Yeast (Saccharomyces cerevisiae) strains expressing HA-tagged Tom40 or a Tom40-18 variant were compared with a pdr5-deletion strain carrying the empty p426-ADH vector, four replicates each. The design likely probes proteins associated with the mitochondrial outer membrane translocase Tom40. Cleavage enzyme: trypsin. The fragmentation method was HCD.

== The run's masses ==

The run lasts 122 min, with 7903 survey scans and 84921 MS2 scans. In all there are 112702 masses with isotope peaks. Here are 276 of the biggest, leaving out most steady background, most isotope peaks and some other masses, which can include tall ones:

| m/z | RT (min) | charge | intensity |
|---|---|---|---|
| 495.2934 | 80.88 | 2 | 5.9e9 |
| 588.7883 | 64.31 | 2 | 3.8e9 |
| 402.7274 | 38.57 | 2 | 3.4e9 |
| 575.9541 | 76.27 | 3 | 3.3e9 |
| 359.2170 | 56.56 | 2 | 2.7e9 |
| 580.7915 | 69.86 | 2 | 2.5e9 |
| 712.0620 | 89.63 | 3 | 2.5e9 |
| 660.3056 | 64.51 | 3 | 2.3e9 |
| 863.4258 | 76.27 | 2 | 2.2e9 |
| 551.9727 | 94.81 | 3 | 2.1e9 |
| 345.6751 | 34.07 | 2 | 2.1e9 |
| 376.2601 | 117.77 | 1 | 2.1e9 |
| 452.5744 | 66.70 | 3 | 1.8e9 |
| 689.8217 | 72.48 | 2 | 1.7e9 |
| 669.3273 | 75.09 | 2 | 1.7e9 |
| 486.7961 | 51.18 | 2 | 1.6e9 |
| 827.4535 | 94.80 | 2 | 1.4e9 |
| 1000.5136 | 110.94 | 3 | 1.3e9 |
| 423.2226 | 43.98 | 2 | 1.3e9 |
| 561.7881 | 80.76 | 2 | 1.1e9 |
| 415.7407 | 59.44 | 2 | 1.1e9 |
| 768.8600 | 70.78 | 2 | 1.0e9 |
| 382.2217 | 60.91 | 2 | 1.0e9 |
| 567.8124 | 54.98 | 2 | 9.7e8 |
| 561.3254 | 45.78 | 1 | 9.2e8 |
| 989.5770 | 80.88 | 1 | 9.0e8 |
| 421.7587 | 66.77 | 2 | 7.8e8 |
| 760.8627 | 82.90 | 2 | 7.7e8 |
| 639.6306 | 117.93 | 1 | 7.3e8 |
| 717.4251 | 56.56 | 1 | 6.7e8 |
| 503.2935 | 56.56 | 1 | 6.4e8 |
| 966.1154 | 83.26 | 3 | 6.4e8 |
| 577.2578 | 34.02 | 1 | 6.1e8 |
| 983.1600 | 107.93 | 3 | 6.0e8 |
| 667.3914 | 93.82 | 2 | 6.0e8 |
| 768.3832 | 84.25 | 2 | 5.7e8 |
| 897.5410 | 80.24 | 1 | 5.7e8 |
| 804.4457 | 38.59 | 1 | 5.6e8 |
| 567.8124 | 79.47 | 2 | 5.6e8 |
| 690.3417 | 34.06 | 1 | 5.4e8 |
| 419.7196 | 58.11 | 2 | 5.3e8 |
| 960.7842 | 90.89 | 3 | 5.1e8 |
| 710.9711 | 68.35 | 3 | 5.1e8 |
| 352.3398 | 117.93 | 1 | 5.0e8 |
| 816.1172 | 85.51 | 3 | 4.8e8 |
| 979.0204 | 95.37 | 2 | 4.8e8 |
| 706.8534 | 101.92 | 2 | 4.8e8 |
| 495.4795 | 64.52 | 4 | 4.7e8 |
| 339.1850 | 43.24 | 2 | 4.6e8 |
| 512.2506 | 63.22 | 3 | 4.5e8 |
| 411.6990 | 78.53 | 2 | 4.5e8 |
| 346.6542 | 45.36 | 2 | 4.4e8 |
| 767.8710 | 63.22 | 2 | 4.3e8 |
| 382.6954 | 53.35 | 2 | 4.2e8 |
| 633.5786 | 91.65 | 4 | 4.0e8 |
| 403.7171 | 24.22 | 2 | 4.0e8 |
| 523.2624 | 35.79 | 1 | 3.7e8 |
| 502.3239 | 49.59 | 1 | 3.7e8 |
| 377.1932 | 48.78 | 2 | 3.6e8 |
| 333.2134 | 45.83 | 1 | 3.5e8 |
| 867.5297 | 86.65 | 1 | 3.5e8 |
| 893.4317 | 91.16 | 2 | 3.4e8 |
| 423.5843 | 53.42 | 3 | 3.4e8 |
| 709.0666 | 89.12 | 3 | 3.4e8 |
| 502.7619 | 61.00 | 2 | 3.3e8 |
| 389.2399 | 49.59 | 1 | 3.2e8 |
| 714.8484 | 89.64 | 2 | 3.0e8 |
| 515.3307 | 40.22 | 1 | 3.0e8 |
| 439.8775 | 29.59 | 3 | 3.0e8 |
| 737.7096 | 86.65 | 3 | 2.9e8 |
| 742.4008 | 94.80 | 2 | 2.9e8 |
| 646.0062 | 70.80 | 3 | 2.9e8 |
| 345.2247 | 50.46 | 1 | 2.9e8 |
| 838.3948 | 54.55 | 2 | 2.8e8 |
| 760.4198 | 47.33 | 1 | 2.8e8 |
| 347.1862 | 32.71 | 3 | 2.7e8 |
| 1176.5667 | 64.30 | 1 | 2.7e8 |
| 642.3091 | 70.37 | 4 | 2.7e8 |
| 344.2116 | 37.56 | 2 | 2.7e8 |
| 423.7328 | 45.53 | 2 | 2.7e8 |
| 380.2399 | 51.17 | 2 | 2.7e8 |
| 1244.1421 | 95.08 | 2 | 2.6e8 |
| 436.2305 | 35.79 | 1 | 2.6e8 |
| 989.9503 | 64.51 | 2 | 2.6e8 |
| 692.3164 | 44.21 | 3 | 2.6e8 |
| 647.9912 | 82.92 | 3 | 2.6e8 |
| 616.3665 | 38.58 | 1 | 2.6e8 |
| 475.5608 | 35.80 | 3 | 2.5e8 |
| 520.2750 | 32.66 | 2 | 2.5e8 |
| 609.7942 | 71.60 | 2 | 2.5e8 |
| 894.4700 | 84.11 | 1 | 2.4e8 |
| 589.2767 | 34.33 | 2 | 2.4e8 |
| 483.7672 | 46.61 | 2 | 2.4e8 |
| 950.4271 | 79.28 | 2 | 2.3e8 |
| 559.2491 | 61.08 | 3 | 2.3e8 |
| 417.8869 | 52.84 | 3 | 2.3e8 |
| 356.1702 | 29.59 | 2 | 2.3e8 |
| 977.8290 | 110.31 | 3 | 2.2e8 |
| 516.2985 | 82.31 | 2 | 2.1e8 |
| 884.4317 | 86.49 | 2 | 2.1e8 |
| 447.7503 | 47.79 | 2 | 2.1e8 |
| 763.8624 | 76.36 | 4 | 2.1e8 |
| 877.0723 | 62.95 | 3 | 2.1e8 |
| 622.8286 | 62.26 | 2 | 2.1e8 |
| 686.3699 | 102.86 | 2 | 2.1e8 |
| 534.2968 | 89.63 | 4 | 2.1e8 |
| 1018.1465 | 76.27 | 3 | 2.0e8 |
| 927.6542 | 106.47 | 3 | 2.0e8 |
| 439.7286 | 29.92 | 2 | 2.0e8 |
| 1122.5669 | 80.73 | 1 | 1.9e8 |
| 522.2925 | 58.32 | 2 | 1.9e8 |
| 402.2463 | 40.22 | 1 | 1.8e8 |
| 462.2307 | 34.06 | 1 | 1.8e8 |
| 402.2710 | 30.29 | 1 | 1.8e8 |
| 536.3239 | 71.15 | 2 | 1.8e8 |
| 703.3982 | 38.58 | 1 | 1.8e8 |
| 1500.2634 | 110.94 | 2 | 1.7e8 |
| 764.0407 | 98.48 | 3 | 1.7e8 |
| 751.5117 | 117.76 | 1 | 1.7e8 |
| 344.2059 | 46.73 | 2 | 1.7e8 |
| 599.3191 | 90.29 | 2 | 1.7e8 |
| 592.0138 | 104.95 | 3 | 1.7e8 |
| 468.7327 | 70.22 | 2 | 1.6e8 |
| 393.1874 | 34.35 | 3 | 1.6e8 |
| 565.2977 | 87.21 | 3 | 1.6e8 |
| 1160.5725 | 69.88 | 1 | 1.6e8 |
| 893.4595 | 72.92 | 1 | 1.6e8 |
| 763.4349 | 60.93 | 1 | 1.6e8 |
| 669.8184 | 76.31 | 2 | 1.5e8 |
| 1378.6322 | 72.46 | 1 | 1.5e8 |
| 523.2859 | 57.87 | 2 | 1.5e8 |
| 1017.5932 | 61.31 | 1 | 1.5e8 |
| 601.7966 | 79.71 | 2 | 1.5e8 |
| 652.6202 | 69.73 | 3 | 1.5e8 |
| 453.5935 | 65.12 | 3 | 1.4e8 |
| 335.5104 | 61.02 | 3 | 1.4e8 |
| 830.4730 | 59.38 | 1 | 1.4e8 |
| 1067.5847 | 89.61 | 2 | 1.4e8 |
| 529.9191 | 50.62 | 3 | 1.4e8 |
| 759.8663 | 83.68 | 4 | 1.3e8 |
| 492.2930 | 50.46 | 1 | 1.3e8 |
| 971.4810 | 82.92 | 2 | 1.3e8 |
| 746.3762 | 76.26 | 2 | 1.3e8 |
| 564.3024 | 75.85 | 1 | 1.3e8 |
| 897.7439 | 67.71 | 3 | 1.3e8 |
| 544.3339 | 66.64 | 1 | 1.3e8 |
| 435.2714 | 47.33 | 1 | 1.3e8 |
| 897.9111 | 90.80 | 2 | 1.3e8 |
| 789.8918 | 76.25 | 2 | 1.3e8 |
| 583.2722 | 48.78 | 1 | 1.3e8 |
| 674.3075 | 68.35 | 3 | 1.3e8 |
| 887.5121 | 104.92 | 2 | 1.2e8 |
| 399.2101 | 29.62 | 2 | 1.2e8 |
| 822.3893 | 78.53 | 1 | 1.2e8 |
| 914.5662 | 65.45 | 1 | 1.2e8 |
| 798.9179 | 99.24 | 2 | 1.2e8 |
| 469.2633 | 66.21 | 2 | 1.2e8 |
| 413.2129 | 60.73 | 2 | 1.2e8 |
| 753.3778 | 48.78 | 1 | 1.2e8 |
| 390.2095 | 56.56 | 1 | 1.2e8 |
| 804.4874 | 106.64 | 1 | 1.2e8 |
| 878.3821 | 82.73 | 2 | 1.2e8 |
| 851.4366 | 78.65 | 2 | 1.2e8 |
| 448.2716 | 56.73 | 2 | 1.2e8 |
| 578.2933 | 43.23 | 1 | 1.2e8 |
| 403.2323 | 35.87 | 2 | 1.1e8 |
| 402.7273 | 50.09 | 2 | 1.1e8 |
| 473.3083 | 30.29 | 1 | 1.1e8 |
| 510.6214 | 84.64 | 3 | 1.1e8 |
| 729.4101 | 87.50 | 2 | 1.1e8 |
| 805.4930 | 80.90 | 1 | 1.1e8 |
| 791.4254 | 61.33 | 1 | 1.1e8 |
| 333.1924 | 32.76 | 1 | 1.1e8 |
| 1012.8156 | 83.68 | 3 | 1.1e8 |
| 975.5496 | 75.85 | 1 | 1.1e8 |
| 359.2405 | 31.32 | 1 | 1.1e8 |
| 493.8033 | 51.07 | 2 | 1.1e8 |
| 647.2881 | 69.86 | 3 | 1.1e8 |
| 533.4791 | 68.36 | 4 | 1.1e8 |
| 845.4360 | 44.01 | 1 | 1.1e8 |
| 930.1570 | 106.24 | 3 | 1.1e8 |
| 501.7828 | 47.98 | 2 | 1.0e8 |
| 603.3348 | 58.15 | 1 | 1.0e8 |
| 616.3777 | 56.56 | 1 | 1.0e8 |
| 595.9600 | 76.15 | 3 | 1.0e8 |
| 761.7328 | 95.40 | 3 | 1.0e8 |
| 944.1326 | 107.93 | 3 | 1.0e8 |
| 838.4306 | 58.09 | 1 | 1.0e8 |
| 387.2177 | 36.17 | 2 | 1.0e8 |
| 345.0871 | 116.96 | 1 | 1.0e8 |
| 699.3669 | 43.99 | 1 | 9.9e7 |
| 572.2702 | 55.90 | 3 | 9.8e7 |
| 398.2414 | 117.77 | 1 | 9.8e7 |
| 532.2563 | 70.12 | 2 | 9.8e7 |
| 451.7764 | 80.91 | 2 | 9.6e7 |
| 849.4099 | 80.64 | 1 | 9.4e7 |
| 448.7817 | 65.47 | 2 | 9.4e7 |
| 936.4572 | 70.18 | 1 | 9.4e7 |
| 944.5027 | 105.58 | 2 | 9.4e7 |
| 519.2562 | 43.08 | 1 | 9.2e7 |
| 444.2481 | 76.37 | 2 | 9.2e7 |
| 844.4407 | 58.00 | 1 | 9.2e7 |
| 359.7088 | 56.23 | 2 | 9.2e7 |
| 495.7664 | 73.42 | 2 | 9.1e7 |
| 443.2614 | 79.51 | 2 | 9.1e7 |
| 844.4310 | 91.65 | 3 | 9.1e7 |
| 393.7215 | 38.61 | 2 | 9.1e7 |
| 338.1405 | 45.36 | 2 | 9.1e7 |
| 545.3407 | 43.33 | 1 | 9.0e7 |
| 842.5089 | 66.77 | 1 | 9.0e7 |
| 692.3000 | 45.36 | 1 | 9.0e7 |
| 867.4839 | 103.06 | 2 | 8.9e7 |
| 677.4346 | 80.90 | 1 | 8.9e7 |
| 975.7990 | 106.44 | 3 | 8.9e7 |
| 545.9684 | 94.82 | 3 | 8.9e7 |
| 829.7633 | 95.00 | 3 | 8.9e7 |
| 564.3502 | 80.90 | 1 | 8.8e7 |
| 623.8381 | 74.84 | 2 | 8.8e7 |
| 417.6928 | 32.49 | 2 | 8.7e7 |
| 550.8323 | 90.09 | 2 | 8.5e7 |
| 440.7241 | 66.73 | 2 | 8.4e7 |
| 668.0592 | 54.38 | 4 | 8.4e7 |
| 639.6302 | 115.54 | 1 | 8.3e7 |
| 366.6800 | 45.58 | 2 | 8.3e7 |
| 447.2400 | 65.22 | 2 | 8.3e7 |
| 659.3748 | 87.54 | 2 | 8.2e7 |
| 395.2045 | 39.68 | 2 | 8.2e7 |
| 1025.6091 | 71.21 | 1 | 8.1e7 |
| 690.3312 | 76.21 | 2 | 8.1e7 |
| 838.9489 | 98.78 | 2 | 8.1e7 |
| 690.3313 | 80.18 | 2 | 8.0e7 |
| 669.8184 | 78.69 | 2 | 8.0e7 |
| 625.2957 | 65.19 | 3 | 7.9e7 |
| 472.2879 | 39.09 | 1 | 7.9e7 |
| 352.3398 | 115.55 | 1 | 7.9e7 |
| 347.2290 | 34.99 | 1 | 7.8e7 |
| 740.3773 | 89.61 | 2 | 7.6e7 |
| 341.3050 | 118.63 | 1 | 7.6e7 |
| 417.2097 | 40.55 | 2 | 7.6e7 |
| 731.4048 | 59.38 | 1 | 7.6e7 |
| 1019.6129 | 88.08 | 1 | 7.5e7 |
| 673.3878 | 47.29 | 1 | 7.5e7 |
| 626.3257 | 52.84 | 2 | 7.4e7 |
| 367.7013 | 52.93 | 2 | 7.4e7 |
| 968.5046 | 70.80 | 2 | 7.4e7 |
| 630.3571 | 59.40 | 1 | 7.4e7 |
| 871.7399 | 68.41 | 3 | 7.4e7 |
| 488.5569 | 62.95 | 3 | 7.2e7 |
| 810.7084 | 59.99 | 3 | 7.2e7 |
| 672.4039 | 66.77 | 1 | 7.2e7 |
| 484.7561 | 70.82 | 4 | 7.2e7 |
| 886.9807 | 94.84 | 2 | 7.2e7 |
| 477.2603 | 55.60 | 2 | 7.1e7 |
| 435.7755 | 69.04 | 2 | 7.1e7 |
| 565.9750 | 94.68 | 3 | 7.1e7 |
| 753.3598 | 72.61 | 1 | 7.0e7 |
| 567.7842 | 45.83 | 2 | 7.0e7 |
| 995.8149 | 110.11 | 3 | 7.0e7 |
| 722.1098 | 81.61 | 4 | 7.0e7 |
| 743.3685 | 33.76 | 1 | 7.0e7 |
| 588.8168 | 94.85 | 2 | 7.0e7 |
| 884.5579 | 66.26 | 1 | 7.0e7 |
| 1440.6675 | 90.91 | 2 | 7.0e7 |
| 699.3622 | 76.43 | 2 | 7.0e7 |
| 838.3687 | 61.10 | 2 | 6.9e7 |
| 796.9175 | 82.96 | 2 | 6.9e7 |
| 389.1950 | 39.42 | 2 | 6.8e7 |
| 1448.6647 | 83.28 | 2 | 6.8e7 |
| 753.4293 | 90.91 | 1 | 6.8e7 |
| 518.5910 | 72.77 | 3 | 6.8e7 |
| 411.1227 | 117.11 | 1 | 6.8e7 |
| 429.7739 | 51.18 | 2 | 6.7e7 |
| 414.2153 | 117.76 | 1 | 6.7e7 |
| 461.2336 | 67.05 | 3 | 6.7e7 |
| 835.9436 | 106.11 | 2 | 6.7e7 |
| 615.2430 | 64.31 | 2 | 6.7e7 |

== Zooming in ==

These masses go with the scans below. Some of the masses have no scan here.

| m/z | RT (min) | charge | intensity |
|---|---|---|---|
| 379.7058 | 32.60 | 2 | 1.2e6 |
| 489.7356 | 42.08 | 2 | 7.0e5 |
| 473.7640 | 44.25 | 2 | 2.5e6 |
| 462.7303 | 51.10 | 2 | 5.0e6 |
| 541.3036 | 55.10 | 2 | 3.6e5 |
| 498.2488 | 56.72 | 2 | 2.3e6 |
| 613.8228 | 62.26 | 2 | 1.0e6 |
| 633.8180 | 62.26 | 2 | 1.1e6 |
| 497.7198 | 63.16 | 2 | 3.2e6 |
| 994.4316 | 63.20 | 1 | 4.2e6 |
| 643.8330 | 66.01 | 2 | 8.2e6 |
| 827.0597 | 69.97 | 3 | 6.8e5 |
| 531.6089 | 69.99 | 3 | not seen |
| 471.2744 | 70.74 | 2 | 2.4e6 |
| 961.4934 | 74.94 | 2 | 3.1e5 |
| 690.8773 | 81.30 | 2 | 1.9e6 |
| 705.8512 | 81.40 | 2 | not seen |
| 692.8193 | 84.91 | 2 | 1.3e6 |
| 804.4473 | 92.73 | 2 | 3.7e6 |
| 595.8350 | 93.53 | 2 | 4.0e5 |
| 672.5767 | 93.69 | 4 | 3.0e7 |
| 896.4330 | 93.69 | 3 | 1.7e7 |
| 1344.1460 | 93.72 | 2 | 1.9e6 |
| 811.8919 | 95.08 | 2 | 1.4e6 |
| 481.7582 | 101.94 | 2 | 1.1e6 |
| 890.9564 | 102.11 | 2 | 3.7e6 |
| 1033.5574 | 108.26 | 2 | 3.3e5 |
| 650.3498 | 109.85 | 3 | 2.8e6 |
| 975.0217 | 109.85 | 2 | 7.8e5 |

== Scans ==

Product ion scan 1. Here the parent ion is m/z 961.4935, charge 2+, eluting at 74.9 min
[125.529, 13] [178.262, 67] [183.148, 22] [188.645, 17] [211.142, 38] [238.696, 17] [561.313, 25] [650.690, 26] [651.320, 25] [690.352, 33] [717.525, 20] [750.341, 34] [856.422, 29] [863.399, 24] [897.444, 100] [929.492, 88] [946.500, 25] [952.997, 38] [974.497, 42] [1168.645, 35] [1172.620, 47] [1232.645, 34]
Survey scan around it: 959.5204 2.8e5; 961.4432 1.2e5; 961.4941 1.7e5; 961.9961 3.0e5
Marked peaks: 750.341 -> y7 | 1232.645 -> y13 | 856.422 -> y18(2+) | 211.142 -> b2 | 561.313 -> b6 | 690.352 -> b7 | 974.497 -> b11 | 1172.620 -> b13 | 183.148 -> a2 | 946.500 -> a11 | 929.492 -> p-64(2+)
Proposed sequence: PLVGGHEGAGVVVGM[+15.9949]GENVK
Estimated probability: 90%

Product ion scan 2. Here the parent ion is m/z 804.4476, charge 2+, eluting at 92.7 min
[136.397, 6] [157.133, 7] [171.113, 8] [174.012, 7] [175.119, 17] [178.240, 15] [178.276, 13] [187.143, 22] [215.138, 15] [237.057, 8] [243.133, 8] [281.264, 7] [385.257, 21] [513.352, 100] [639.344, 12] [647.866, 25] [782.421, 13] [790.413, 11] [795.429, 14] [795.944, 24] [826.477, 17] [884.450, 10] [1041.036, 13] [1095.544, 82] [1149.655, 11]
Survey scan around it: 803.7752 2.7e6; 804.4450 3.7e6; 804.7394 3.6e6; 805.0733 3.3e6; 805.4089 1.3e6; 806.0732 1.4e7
Marked peaks: 175.119 -> y1 | 385.257 -> y3 | 513.352 -> y4 | 826.477 -> y7 | 647.866 -> y11(2+) | 782.421 -> b7 | 1095.544 -> b10 | 157.133 -> a2 | 795.944 -> p-17(2+) | 215.138 -> IE-28 internal | 243.133 -> IE internal
Proposed sequence: AIEQPSRPTDKPLR
Estimated probability: 90%

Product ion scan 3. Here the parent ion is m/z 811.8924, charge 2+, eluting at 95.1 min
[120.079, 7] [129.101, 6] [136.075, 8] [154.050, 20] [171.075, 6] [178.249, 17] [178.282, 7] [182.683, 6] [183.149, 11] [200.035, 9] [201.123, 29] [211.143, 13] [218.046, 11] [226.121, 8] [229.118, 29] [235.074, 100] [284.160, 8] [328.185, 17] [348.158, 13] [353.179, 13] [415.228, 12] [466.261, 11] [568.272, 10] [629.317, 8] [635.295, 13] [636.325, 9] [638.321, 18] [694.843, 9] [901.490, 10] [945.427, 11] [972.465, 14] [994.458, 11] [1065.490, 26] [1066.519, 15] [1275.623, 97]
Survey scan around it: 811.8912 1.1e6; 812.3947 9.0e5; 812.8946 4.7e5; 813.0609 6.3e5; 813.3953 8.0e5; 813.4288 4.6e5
Marked peaks: 635.295 -> y6 | 994.458 -> y9 | 1065.490 -> y10 | 1275.623 -> y12 | 638.321 -> y12(2+) | 235.074 -> b2 | 348.158 -> b3 | 129.101 -> y1-18 | 629.317 -> y12-18(2+) | 171.075 -> b2-64 | 284.160 -> b3-64 | 183.149 -> IP-28 internal | 211.143 -> IP internal
Proposed sequence: SM[+15.9949]IPLADMLNADTSK
Estimated probability: 90%

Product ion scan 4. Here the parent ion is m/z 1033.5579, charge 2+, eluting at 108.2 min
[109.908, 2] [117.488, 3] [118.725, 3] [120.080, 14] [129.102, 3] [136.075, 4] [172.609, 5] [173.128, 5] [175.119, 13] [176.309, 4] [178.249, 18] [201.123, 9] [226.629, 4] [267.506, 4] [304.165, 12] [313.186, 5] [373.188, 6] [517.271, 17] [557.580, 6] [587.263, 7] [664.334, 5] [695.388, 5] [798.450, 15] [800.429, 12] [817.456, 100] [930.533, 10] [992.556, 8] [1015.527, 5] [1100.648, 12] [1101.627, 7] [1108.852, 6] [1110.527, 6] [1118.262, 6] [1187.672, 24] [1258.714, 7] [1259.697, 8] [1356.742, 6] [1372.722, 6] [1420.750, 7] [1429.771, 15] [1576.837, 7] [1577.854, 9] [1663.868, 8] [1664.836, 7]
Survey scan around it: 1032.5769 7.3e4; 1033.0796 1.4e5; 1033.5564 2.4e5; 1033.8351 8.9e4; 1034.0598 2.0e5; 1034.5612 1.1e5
Marked peaks: 175.119 -> y1 | 817.456 -> y7 | 930.533 -> y8 | 1100.648 -> y10 | 1187.672 -> y11 | 1258.714 -> y12 | 1429.771 -> y14 | 1576.837 -> y15 | 1663.868 -> y16 | 304.165 -> b3 | 800.429 -> y7-17 | 129.102 -> a2 | 173.128 -> SI-28 internal | 201.123 -> SI internal | 120.080 -> imm F | 1577.854 -> y15 iso1
Proposed sequence: GVFVSFGNASGLIPPFSITR
Estimated probability: 99%

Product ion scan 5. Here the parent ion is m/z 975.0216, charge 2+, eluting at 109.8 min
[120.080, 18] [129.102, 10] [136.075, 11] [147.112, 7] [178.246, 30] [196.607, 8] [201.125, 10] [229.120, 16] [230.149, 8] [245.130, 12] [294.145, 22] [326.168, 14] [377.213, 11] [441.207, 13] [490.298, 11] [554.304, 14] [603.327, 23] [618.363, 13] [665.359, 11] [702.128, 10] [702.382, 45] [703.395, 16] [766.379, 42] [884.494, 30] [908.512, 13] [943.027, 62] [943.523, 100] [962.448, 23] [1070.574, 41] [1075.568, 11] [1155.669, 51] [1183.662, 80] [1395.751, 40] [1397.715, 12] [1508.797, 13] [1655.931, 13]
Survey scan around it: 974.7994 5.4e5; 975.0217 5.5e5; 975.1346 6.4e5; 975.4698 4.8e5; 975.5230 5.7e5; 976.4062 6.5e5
Marked peaks: 147.112 -> y1 | 294.145 -> y2 | 554.304 -> y4 | 766.379 -> y6 | 603.327 -> b5 | 884.494 -> b8 | 1070.574 -> b9 | 1183.662 -> b10 | 1395.751 -> b12 | 1508.797 -> b13 | 129.102 -> y1-18 | 230.149 -> y2-64 | 490.298 -> y4-64 | 702.382 -> y6-64 | 665.359 -> y11-17(2+) | 1155.669 -> a10 | 326.168 -> IPD internal | 120.080 -> imm F
Proposed sequence: ARDLFPALWIPDLFM[+15.9949]K
Estimated probability: 99%

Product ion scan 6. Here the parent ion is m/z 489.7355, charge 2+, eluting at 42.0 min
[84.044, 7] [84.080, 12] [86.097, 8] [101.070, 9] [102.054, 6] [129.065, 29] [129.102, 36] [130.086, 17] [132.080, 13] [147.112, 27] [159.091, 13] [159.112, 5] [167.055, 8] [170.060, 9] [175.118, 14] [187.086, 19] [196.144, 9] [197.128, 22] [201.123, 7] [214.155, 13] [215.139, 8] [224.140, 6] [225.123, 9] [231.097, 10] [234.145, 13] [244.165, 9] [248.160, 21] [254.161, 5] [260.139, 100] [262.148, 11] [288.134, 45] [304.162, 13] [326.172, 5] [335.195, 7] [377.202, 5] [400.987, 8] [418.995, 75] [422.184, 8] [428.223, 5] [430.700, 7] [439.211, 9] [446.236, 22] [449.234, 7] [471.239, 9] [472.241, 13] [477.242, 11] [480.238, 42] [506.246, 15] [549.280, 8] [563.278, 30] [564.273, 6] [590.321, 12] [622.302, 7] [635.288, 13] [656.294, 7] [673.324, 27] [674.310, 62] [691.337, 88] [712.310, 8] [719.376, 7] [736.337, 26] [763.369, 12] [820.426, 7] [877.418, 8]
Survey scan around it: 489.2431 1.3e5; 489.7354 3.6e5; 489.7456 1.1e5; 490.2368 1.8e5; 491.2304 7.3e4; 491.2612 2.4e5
Marked peaks: 147.112 -> y1 | 234.145 -> y2 | 335.195 -> y3 | 449.234 -> y4 | 225.123 -> y4(2+) | 563.278 -> y5 | 691.337 -> y6 | 877.418 -> y7 | 439.211 -> y7(2+) | 288.134 -> b2 | 129.102 -> y1-18 | 130.086 -> y1-17 | 673.324 -> y6-18 | 674.310 -> y6-17 | 430.700 -> y7-17(2+) | 260.139 -> a2 | 84.044 -> imm Q-17 | 84.080 -> imm K-17 | 101.070 -> imm Q | 159.091 -> imm W
Proposed sequence: TWQNNTSK
Estimated probability: 99%

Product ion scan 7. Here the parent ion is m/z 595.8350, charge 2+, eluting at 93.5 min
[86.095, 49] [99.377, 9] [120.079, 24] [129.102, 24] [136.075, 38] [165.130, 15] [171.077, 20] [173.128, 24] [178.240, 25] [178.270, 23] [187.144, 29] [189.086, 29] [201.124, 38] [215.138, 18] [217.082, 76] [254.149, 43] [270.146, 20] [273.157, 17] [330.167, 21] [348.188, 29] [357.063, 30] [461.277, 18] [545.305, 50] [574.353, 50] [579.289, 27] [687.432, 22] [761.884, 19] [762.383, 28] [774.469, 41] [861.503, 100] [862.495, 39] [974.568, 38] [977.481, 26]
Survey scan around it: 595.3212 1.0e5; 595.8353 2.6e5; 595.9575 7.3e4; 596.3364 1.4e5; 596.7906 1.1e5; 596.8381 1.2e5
Marked peaks: 348.188 -> y3 | 461.277 -> y4 | 574.353 -> y5 | 687.432 -> y6 | 774.469 -> y7 | 861.503 -> y8 | 545.305 -> y10(2+) | 217.082 -> b2 | 330.167 -> b3 | 129.102 -> y1-18 | 189.086 -> a2 | 173.128 -> LS-28 internal | 201.124 -> LS internal | 86.095 -> imm L/I
Proposed sequence: TDLSSILLNSK
Estimated probability: 99%

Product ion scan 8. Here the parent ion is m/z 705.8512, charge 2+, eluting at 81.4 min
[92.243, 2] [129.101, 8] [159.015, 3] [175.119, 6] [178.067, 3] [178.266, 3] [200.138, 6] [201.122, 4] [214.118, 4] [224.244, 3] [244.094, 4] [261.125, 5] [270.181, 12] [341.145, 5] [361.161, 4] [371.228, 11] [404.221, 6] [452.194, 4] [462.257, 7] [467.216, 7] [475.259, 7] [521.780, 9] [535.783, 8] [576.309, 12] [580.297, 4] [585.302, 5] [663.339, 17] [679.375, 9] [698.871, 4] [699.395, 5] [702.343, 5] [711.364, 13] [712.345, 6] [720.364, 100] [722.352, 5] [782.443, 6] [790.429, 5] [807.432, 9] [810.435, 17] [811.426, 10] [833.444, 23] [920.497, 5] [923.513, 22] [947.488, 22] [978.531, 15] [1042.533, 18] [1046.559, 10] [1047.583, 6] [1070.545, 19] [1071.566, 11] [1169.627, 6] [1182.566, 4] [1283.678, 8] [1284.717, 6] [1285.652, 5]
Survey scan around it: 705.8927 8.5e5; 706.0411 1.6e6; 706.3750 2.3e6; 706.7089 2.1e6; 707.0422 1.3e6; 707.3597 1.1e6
Marked peaks: 175.119 -> y1 | 467.216 -> y3 | 580.297 -> y4 | 679.375 -> y5 | 807.432 -> y6 | 404.221 -> y6(2+) | 1182.566 -> y9 | 201.122 -> a2
Proposed sequence: VEDM[+15.9949]LQVIYER
Estimated probability: 90%

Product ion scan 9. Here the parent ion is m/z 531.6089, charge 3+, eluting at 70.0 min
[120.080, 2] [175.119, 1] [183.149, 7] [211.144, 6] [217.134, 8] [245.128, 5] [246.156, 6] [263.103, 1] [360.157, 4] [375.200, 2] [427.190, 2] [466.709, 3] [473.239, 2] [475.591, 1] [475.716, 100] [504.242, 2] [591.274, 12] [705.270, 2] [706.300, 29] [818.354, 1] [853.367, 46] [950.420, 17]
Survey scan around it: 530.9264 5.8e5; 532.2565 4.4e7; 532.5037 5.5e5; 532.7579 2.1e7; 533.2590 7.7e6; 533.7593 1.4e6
Marked peaks: 175.119 -> y1 | 246.156 -> y2 | 375.200 -> y3 | 504.242 -> y4 | 591.274 -> y5 | 706.300 -> y6 | 853.367 -> y7 | 427.190 -> y7(2+) | 950.420 -> y8 | 475.716 -> y8(2+) | 466.709 -> y8-18(2+) | 183.149 -> LP-28 internal | 211.144 -> LP internal | 217.134 -> PF-28 internal | 245.128 -> PF internal | 263.103 -> FD internal | 360.157 -> PFD internal | 473.239 -> LPFD internal | 705.270 -> PFDSEE internal | 120.080 -> imm F
Proposed sequence: M[+15.9949]LLRLPFDSEEAR
Estimated probability: 99%

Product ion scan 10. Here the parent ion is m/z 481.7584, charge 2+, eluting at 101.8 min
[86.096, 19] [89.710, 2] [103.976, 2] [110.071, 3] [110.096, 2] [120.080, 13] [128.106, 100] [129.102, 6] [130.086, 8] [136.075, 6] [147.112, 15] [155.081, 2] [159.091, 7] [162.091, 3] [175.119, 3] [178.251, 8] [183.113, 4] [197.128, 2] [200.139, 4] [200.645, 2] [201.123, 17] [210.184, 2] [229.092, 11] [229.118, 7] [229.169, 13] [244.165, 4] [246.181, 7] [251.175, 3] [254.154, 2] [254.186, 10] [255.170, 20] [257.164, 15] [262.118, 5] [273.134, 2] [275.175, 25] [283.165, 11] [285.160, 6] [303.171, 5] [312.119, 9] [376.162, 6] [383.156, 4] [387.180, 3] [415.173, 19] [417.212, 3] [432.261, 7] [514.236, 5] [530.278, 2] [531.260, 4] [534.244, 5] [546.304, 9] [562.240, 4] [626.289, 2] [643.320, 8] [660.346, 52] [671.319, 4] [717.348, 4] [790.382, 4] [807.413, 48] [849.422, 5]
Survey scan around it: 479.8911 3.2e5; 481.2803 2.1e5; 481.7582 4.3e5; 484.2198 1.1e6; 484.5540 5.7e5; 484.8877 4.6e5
Marked peaks: 147.112 -> y1 | 246.181 -> y2 | 432.261 -> y3 | 546.304 -> y4 | 660.346 -> y5 | 807.413 -> y6 | 303.171 -> b2 | 417.212 -> b3 | 531.260 -> b4 | 129.102 -> y1-18 | 130.086 -> y1-17 | 643.320 -> y5-17 | 790.382 -> y6-17 | 285.160 -> b2-18 | 514.236 -> b4-17 | 128.106 -> a1 | 275.175 -> a2 | 229.092 -> NN internal | 262.118 -> FN internal | 376.162 -> FNN internal | 415.173 -> NNW internal | 562.240 -> FNNW internal | 86.096 -> imm L/I | 120.080 -> imm F | 159.091 -> imm W
Proposed sequence: [+42.0106]-LFNNWVK
Estimated probability: 80%
Other contenders: something else (confidence 20%)

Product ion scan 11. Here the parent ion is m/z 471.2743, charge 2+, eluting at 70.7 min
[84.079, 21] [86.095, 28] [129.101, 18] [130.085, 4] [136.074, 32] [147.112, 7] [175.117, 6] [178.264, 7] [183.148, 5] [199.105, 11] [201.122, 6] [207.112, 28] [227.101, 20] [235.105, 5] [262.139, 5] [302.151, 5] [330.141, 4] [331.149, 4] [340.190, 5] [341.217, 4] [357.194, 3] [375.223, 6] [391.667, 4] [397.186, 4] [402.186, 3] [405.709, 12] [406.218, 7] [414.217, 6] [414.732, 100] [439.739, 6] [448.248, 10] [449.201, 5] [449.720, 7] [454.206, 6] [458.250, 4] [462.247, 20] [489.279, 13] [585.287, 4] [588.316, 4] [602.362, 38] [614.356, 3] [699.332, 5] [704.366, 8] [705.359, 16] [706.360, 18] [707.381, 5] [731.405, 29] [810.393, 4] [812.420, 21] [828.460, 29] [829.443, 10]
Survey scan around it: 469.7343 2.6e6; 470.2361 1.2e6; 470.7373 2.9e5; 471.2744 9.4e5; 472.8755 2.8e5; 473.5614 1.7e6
Marked peaks: 175.117 -> y1 | 489.279 -> y4 | 602.362 -> y5 | 731.405 -> y6 | 828.460 -> y7 | 414.732 -> y7(2+) | 340.190 -> b3 | 406.218 -> y7-17(2+) | 183.148 -> a2 | 201.122 -> VT internal | 227.101 -> PE internal | 86.095 -> imm L/I
Proposed sequence: IPEINVTR
Estimated probability: 80%
Other contenders: something else (confidence 20%)

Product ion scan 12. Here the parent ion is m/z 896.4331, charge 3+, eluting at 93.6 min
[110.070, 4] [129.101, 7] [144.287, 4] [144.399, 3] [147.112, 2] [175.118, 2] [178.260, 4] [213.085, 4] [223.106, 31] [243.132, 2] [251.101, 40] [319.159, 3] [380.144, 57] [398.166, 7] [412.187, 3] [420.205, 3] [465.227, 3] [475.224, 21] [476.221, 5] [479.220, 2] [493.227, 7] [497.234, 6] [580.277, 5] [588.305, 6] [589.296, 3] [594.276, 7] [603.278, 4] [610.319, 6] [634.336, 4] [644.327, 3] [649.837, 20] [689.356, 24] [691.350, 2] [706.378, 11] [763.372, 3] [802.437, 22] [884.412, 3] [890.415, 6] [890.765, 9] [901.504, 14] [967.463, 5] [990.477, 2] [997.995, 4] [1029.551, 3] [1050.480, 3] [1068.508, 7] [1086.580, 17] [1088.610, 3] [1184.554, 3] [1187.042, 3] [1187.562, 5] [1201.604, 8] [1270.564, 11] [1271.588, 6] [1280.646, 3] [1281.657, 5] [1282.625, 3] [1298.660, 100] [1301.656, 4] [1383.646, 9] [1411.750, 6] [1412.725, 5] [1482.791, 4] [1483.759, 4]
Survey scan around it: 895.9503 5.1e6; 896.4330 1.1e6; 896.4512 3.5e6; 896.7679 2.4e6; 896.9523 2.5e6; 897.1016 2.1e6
Marked peaks: 147.112 -> y1 | 319.159 -> y3 | 420.205 -> y4 | 634.336 -> y6 | 763.372 -> y7 | 967.463 -> y9 | 1270.564 -> y12 | 1383.646 -> y13 | 1187.042 -> y21(2+) | 1068.508 -> b9 | 603.278 -> b10(2+) | 129.101 -> y1-18 | 475.224 -> y9-18(2+) | 412.187 -> b4-18 | 1050.480 -> b9-18 | 594.276 -> b10-18(2+) | 890.415 -> p-18(3+) | 890.765 -> p-17(3+) | 110.070 -> imm H
Proposed sequence: EGKDTYVQFHVLSDTGFETLTGDK
Estimated probability: 90%

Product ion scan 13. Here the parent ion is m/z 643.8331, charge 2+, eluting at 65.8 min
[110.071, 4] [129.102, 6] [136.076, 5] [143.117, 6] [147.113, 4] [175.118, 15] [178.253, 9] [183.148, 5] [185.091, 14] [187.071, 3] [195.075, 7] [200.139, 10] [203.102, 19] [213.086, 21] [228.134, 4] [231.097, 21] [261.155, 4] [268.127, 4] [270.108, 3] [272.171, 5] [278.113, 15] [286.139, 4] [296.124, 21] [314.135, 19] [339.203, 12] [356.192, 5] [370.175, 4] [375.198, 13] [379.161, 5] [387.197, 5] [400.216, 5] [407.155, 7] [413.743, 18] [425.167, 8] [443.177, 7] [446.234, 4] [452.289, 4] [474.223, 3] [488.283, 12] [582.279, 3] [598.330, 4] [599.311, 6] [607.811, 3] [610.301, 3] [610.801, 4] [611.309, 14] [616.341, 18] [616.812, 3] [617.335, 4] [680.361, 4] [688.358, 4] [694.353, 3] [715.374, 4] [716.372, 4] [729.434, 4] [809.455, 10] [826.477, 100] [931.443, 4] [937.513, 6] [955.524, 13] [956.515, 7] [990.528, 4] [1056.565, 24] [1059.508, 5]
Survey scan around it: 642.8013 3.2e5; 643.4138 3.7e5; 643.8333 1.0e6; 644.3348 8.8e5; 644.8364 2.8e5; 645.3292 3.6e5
Marked peaks: 147.113 -> y1 | 261.155 -> y2 | 375.198 -> y3 | 488.283 -> y4 | 616.341 -> y5 | 826.477 -> y7 | 413.743 -> y7(2+) | 955.524 -> y8 | 1056.565 -> y9 | 231.097 -> b2 | 129.102 -> y1-18 | 599.311 -> y5-17 | 809.455 -> y7-17 | 937.513 -> y8-18 | 213.086 -> b2-18 | 314.135 -> b3-18 | 443.177 -> b4-18 | 203.102 -> a2 | 200.139 -> LN-28 internal | 228.134 -> LN internal | 339.203 -> PIQ internal | 356.192 -> QLN internal | 452.289 -> PIQL internal
Proposed sequence: [+42.0106]-STTEPIQLNNK
Estimated probability: 85%
Other contenders: something else (confidence 15%)

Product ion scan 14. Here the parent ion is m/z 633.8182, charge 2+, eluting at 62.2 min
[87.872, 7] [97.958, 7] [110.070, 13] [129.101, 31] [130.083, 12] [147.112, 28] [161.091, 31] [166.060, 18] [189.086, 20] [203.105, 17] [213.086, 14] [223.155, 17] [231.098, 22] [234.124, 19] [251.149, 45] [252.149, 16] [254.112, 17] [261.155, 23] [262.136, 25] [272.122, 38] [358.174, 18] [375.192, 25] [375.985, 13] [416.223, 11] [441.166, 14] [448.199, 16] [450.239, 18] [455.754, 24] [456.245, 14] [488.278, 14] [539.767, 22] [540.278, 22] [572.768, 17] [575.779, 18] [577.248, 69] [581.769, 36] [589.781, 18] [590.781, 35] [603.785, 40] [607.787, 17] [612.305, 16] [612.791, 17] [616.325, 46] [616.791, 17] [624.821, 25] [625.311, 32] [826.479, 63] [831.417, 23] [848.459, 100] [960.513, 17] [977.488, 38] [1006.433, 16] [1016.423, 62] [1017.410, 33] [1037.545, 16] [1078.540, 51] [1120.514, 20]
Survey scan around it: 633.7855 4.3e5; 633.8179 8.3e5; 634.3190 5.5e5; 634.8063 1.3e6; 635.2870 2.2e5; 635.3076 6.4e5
Against scan 13, this peptide measures about 20.03 Da lighter. The peaks in common include that scan's y1, y2, y3, y4 and y7.
Marked peaks: 147.112 -> y1 | 261.155 -> y2 | 375.192 -> y3 | 488.278 -> y4 | 616.325 -> y5 | 826.479 -> y7 | 977.488 -> y8 | 1078.540 -> y9 | 539.767 -> y9(2+) | 189.086 -> b2 | 441.166 -> b4 | 1120.514 -> b10 | 129.101 -> y1-18 | 130.083 -> y1-17 | 358.174 -> y3-17 | 272.122 -> b3-18 | 161.091 -> a2 | 262.136 -> a3 | 624.821 -> p-18(2+) | 625.311 -> p-17(2+)
Proposed sequence: STTEPIQLNNK, carrying a sodium ion in place of a proton (+21.982 Da) at an undetermined site
Estimated probability: 90%

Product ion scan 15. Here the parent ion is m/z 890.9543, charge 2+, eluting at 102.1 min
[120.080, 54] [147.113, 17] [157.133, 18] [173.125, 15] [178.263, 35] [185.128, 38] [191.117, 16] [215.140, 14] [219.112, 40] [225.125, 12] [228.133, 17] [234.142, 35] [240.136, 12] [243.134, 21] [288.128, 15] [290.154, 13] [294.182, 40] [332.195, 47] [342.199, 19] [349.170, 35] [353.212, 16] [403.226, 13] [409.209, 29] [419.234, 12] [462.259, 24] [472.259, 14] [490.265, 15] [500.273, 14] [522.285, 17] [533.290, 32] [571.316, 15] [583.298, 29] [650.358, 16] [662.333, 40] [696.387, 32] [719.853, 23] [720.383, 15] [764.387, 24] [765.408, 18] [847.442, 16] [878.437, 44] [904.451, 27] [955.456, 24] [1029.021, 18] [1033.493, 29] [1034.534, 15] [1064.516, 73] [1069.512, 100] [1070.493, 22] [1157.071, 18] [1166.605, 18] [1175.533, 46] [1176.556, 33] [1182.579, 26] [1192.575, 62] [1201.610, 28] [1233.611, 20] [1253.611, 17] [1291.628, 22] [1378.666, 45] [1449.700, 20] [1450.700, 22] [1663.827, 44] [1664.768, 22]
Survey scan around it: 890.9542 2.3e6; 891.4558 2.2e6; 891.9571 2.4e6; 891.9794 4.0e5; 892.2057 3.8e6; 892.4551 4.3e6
Marked peaks: 147.113 -> y1 | 294.182 -> y2 | 409.209 -> y3 | 522.285 -> y4 | 650.358 -> y5 | 764.387 -> y6 | 878.437 -> y7 | 1064.516 -> y8 | 1192.575 -> y9 | 1291.628 -> y10 | 1378.666 -> y11 | 1449.700 -> y12 | 185.128 -> b2 | 332.195 -> b3 | 403.226 -> b4 | 490.265 -> b5 | 1175.533 -> y9-17 | 472.259 -> b5-18 | 571.316 -> b6-18 | 157.133 -> a2 | 120.080 -> imm F | 1450.700 -> y12 iso1
Proposed sequence: LAFASVQWNNQLDFK
Estimated probability: 99%

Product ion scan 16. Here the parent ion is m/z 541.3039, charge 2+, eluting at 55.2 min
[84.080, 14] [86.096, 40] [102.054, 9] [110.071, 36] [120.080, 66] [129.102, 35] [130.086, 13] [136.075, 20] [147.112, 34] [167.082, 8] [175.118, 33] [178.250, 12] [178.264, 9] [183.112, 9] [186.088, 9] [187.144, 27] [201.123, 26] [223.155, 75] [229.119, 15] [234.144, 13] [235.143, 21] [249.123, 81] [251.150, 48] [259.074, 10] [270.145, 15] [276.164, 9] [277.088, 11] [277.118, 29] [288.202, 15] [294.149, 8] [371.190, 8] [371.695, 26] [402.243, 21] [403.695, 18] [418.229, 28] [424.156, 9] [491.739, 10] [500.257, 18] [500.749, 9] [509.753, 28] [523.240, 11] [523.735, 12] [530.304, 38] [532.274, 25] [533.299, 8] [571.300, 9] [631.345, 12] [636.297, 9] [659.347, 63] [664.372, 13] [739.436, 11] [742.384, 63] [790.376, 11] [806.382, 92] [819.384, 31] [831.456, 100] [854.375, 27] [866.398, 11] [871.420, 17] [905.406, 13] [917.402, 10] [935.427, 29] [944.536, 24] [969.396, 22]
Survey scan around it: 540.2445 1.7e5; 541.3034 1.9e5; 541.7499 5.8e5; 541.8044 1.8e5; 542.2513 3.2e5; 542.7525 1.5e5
Marked peaks: 147.112 -> y1 | 234.144 -> y2 | 418.229 -> y4 | 532.274 -> y5 | 631.345 -> y6 | 831.456 -> y8 | 944.536 -> y9 | 251.150 -> b2 | 664.372 -> b6 | 129.102 -> y1-18 | 130.086 -> y1-17 | 223.155 -> a2 | 84.080 -> imm K-17 | 86.096 -> imm L/I | 110.071 -> imm H
Proposed sequence: HISIVNPSSK
Estimated probability: 99%

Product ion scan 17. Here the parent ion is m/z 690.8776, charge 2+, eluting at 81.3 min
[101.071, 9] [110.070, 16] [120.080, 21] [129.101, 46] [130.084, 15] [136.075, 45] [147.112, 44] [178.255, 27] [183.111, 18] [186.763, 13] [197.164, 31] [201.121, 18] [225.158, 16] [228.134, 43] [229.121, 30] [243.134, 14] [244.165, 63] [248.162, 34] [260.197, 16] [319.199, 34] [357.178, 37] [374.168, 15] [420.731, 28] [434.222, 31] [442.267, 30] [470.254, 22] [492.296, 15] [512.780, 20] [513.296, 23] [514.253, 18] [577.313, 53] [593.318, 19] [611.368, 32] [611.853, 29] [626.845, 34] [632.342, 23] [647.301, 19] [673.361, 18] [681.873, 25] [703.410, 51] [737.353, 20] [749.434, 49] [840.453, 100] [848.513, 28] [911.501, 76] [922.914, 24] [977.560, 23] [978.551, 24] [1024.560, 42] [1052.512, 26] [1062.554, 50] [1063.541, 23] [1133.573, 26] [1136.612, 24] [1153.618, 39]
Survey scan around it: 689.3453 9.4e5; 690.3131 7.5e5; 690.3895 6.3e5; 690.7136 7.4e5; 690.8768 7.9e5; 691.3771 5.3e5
Marked peaks: 147.112 -> y1 | 248.162 -> y2 | 319.199 -> y3 | 434.222 -> y4 | 703.410 -> y7 | 840.453 -> y8 | 420.731 -> y8(2+) | 911.501 -> y9 | 1024.560 -> y10 | 1153.618 -> y11 | 577.313 -> y11(2+) | 626.845 -> y12(2+) | 228.134 -> b3 | 357.178 -> b4 | 470.254 -> b5 | 1062.554 -> b11 | 1133.573 -> b12 | 129.101 -> y1-18 | 130.084 -> y1-17 | 1136.612 -> y11-17 | 101.071 -> a2 | 442.267 -> a5 | 681.873 -> p-18(2+) | 243.134 -> EL internal | 110.070 -> imm H
Proposed sequence: GAVELAHAVVDATK
Estimated probability: 99%

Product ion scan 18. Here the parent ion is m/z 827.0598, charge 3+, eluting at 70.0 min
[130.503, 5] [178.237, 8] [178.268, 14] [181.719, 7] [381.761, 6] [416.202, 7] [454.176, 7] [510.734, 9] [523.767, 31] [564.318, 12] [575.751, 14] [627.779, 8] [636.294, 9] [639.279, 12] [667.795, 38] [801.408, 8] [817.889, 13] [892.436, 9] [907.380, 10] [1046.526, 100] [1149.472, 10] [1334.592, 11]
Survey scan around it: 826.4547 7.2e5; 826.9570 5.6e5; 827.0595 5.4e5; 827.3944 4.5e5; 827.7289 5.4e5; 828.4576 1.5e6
Marked peaks: 564.318 -> y5 | 892.436 -> y8 | 1046.526 -> y10 | 523.767 -> y10(2+) | 907.380 -> b7 | 510.734 -> b8(2+) | 639.279 -> b10(2+) | 1334.592 -> b11 | 667.795 -> b11(2+)
Proposed sequence: VEM[+15.9949]HHEQLEQGVPGDNVGFNVK
Estimated probability: 90%

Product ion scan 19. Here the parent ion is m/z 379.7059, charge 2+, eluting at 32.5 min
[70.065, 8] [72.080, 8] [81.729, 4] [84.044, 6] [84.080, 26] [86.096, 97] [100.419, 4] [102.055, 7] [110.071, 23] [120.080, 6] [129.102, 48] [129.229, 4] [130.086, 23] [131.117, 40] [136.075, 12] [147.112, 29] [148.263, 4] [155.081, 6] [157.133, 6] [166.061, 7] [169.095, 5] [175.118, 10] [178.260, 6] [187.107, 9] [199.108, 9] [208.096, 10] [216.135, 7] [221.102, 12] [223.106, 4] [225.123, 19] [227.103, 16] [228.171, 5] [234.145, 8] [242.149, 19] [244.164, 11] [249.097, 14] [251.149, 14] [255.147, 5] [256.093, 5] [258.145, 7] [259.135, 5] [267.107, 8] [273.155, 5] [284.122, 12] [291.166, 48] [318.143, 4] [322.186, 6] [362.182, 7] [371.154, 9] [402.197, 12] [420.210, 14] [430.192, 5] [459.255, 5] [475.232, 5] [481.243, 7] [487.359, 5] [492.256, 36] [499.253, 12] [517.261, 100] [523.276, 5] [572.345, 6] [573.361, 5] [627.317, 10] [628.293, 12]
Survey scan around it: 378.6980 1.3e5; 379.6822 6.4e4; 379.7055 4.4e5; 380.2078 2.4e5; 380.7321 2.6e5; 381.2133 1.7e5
Marked peaks: 147.112 -> y1 | 234.145 -> y2 | 291.166 -> y3 | 420.210 -> y4 | 517.261 -> y5 | 259.135 -> y5(2+) | 242.149 -> b2 | 129.102 -> y1-18 | 130.086 -> y1-17 | 216.135 -> y2-18 | 273.155 -> y3-18 | 402.197 -> y4-18 | 499.253 -> y5-18 | 627.317 -> y6-18 | 628.293 -> y6-17 | 225.123 -> b2-17 | 199.108 -> PE-28 internal | 227.103 -> PE internal | 284.122 -> PEG internal | 371.154 -> PEGS internal | 70.065 -> imm P | 84.044 -> imm E-18 | 84.080 -> imm K-17 | 86.096 -> imm L/I | 102.055 -> imm E
Proposed sequence: IQPEGSK
Estimated probability: 95%

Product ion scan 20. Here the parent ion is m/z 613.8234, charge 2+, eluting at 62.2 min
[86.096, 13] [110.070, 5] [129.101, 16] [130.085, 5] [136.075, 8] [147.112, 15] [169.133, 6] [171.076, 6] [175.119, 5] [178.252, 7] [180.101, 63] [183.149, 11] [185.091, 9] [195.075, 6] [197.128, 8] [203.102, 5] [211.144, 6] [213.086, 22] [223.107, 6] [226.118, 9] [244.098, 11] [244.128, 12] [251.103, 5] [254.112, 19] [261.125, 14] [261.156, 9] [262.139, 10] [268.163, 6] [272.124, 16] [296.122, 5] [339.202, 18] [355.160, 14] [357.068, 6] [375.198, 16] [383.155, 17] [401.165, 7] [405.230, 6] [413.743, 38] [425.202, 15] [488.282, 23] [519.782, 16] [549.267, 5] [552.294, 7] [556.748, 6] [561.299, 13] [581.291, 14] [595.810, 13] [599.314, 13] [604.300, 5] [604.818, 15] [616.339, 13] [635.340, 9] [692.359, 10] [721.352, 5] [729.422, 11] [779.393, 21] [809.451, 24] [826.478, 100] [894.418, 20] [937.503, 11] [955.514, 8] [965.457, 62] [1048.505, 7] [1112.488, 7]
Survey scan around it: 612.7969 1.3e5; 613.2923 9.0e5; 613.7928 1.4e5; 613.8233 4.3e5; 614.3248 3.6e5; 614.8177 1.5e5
Marked peaks: 147.112 -> y1 | 261.156 -> y2 | 375.198 -> y3 | 488.282 -> y4 | 616.339 -> y5 | 729.422 -> y6 | 826.478 -> y7 | 413.743 -> y7(2+) | 955.514 -> y8 | 519.782 -> y9(2+) | 272.124 -> b3 | 401.165 -> b4 | 129.101 -> y1-18 | 130.085 -> y1-17 | 599.314 -> y5-17 | 809.451 -> y7-17 | 405.230 -> y7-17(2+) | 937.503 -> y8-18 | 561.299 -> y10-18(2+) | 171.076 -> b2-18 | 254.112 -> b3-18 | 383.155 -> b4-18 | 721.352 -> b7-18 | 244.128 -> a3 | 604.818 -> p-18(2+) | 183.149 -> PI-28 internal | 185.091 -> TT[-18.0106] internal | 195.075 -> T[-18.0106]E-18 internal | 211.144 -> PI internal | 213.086 -> T[-18.0106]E internal | 339.202 -> PIQ internal | 86.096 -> imm L/I
Proposed sequence: STT[-18.0106]EPIQLNNK
Estimated probability: 50%
Other contenders: ST[-18.0106]TEPIQLNNK (confidence 25%); S[-18.0106]TTEPIQLNNK (confidence 15%)

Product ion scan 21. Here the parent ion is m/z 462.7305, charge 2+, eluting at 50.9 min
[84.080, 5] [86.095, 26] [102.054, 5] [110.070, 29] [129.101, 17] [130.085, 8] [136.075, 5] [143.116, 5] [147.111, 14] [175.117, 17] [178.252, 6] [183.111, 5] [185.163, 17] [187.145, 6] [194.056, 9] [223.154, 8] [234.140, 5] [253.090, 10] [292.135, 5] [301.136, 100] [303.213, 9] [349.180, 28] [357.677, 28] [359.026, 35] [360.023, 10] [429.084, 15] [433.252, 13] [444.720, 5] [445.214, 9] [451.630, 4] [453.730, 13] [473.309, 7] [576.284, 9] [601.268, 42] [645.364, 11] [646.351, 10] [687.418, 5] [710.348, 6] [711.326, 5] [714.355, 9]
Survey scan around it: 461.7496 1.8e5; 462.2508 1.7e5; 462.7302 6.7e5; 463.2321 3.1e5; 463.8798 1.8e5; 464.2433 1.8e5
Marked peaks: 175.117 -> y1 | 349.180 -> y3 | 601.268 -> y5 | 301.136 -> y5(2+) | 714.355 -> y6 | 357.677 -> y6(2+) | 576.284 -> b5 | 292.135 -> y5-18(2+) | 183.111 -> a2 | 453.730 -> p-18(2+) | 253.090 -> HD internal | 86.095 -> imm L/I | 110.070 -> imm H
Proposed sequence: [-17.0265]-QVLHDSSR
Estimated probability: 90%

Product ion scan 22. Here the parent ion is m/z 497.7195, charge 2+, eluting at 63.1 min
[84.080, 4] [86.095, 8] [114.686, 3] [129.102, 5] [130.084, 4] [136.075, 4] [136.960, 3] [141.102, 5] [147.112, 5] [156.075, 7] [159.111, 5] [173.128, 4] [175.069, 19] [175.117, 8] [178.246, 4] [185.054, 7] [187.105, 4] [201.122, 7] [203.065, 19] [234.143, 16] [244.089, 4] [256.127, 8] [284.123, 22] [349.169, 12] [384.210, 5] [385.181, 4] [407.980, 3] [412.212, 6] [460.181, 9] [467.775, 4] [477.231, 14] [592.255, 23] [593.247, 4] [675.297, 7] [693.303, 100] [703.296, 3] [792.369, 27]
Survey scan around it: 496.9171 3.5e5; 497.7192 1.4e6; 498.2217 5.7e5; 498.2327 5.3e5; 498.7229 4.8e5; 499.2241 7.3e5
Marked peaks: 147.112 -> y1 | 234.143 -> y2 | 349.169 -> y3 | 477.231 -> y4 | 592.255 -> y5 | 693.303 -> y6 | 792.369 -> y7 | 203.065 -> b2 | 129.102 -> y1-18 | 130.084 -> y1-17 | 675.297 -> y6-18 | 185.054 -> b2-18 | 284.123 -> b3-18 | 175.069 -> a2 | 159.111 -> SV-28 internal | 173.128 -> VT-28 internal | 187.105 -> SV internal | 201.122 -> VT internal | 244.089 -> DQ internal | 84.080 -> imm K-17
Proposed sequence: DSVTDQDSK
Estimated probability: 99%

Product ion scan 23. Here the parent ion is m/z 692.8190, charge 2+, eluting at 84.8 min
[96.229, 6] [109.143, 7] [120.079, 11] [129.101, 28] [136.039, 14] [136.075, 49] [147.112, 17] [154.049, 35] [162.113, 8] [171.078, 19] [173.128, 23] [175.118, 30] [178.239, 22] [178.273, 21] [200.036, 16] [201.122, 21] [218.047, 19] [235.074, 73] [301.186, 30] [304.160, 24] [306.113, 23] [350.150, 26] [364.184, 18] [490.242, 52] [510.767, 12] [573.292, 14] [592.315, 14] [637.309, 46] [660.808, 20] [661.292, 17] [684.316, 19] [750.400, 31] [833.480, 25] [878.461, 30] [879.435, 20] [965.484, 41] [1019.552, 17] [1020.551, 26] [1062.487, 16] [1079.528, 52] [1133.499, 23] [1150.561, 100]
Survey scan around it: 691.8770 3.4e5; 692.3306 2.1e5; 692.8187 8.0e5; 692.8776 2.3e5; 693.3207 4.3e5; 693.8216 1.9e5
Marked peaks: 175.118 -> y1 | 304.160 -> y2 | 490.242 -> y3 | 637.309 -> y4 | 750.400 -> y5 | 878.461 -> y6 | 965.484 -> y7 | 1079.528 -> y8 | 1150.561 -> y9 | 235.074 -> b2 | 306.113 -> b3 | 1062.487 -> y8-17 | 171.078 -> b2-64 | 684.316 -> p-17(2+) | 120.079 -> imm F
Proposed sequence: SM[+15.9949]ANSQLFWER
Estimated probability: 99%

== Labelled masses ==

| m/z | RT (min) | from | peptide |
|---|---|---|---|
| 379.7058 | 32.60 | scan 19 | IQPEGSK |
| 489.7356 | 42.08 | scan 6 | TWQNNTSK |
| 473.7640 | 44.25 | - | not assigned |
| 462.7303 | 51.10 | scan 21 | [-17.0265]-QVLHDSSR |
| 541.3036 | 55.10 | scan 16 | HISIVNPSSK |
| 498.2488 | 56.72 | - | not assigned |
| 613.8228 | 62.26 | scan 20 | STT[-18.0106]EPIQLNNK (site uncertain) |
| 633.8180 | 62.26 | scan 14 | STTEPIQLNNK with a sodium ion in place of a proton (+21.982 Da) (unlocalised) |
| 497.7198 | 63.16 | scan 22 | DSVTDQDSK |
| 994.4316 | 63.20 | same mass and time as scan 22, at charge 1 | DSVTDQDSK |
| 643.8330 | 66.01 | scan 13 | [+42.0106]-STTEPIQLNNK |
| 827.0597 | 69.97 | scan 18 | VEM[+15.9949]HHEQLEQGVPGDNVGFNVK |
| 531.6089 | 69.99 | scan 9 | M[+15.9949]LLRLPFDSEEAR |
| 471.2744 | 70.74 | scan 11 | IPEINVTR (uncertain) |
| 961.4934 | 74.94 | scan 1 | PLVGGHEGAGVVVGM[+15.9949]GENVK |
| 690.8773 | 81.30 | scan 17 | GAVELAHAVVDATK |
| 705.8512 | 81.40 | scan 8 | VEDM[+15.9949]LQVIYER |
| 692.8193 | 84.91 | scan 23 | SM[+15.9949]ANSQLFWER |
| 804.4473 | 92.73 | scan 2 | AIEQPSRPTDKPLR |
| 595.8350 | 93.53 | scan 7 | TDLSSILLNSK |
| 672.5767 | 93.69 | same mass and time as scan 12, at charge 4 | EGKDTYVQFHVLSDTGFETLTGDK |
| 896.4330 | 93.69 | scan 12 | EGKDTYVQFHVLSDTGFETLTGDK |
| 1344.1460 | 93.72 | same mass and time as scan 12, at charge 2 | EGKDTYVQFHVLSDTGFETLTGDK |
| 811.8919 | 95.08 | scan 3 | SM[+15.9949]IPLADMLNADTSK |
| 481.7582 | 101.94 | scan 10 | [+42.0106]-LFNNWVK (uncertain) |
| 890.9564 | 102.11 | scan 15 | LAFASVQWNNQLDFK |
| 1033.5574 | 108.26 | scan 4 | GVFVSFGNASGLIPPFSITR |
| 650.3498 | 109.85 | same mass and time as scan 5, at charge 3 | ARDLFPALWIPDLFM[+15.9949]K |
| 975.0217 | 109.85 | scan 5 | ARDLFPALWIPDLFM[+15.9949]K |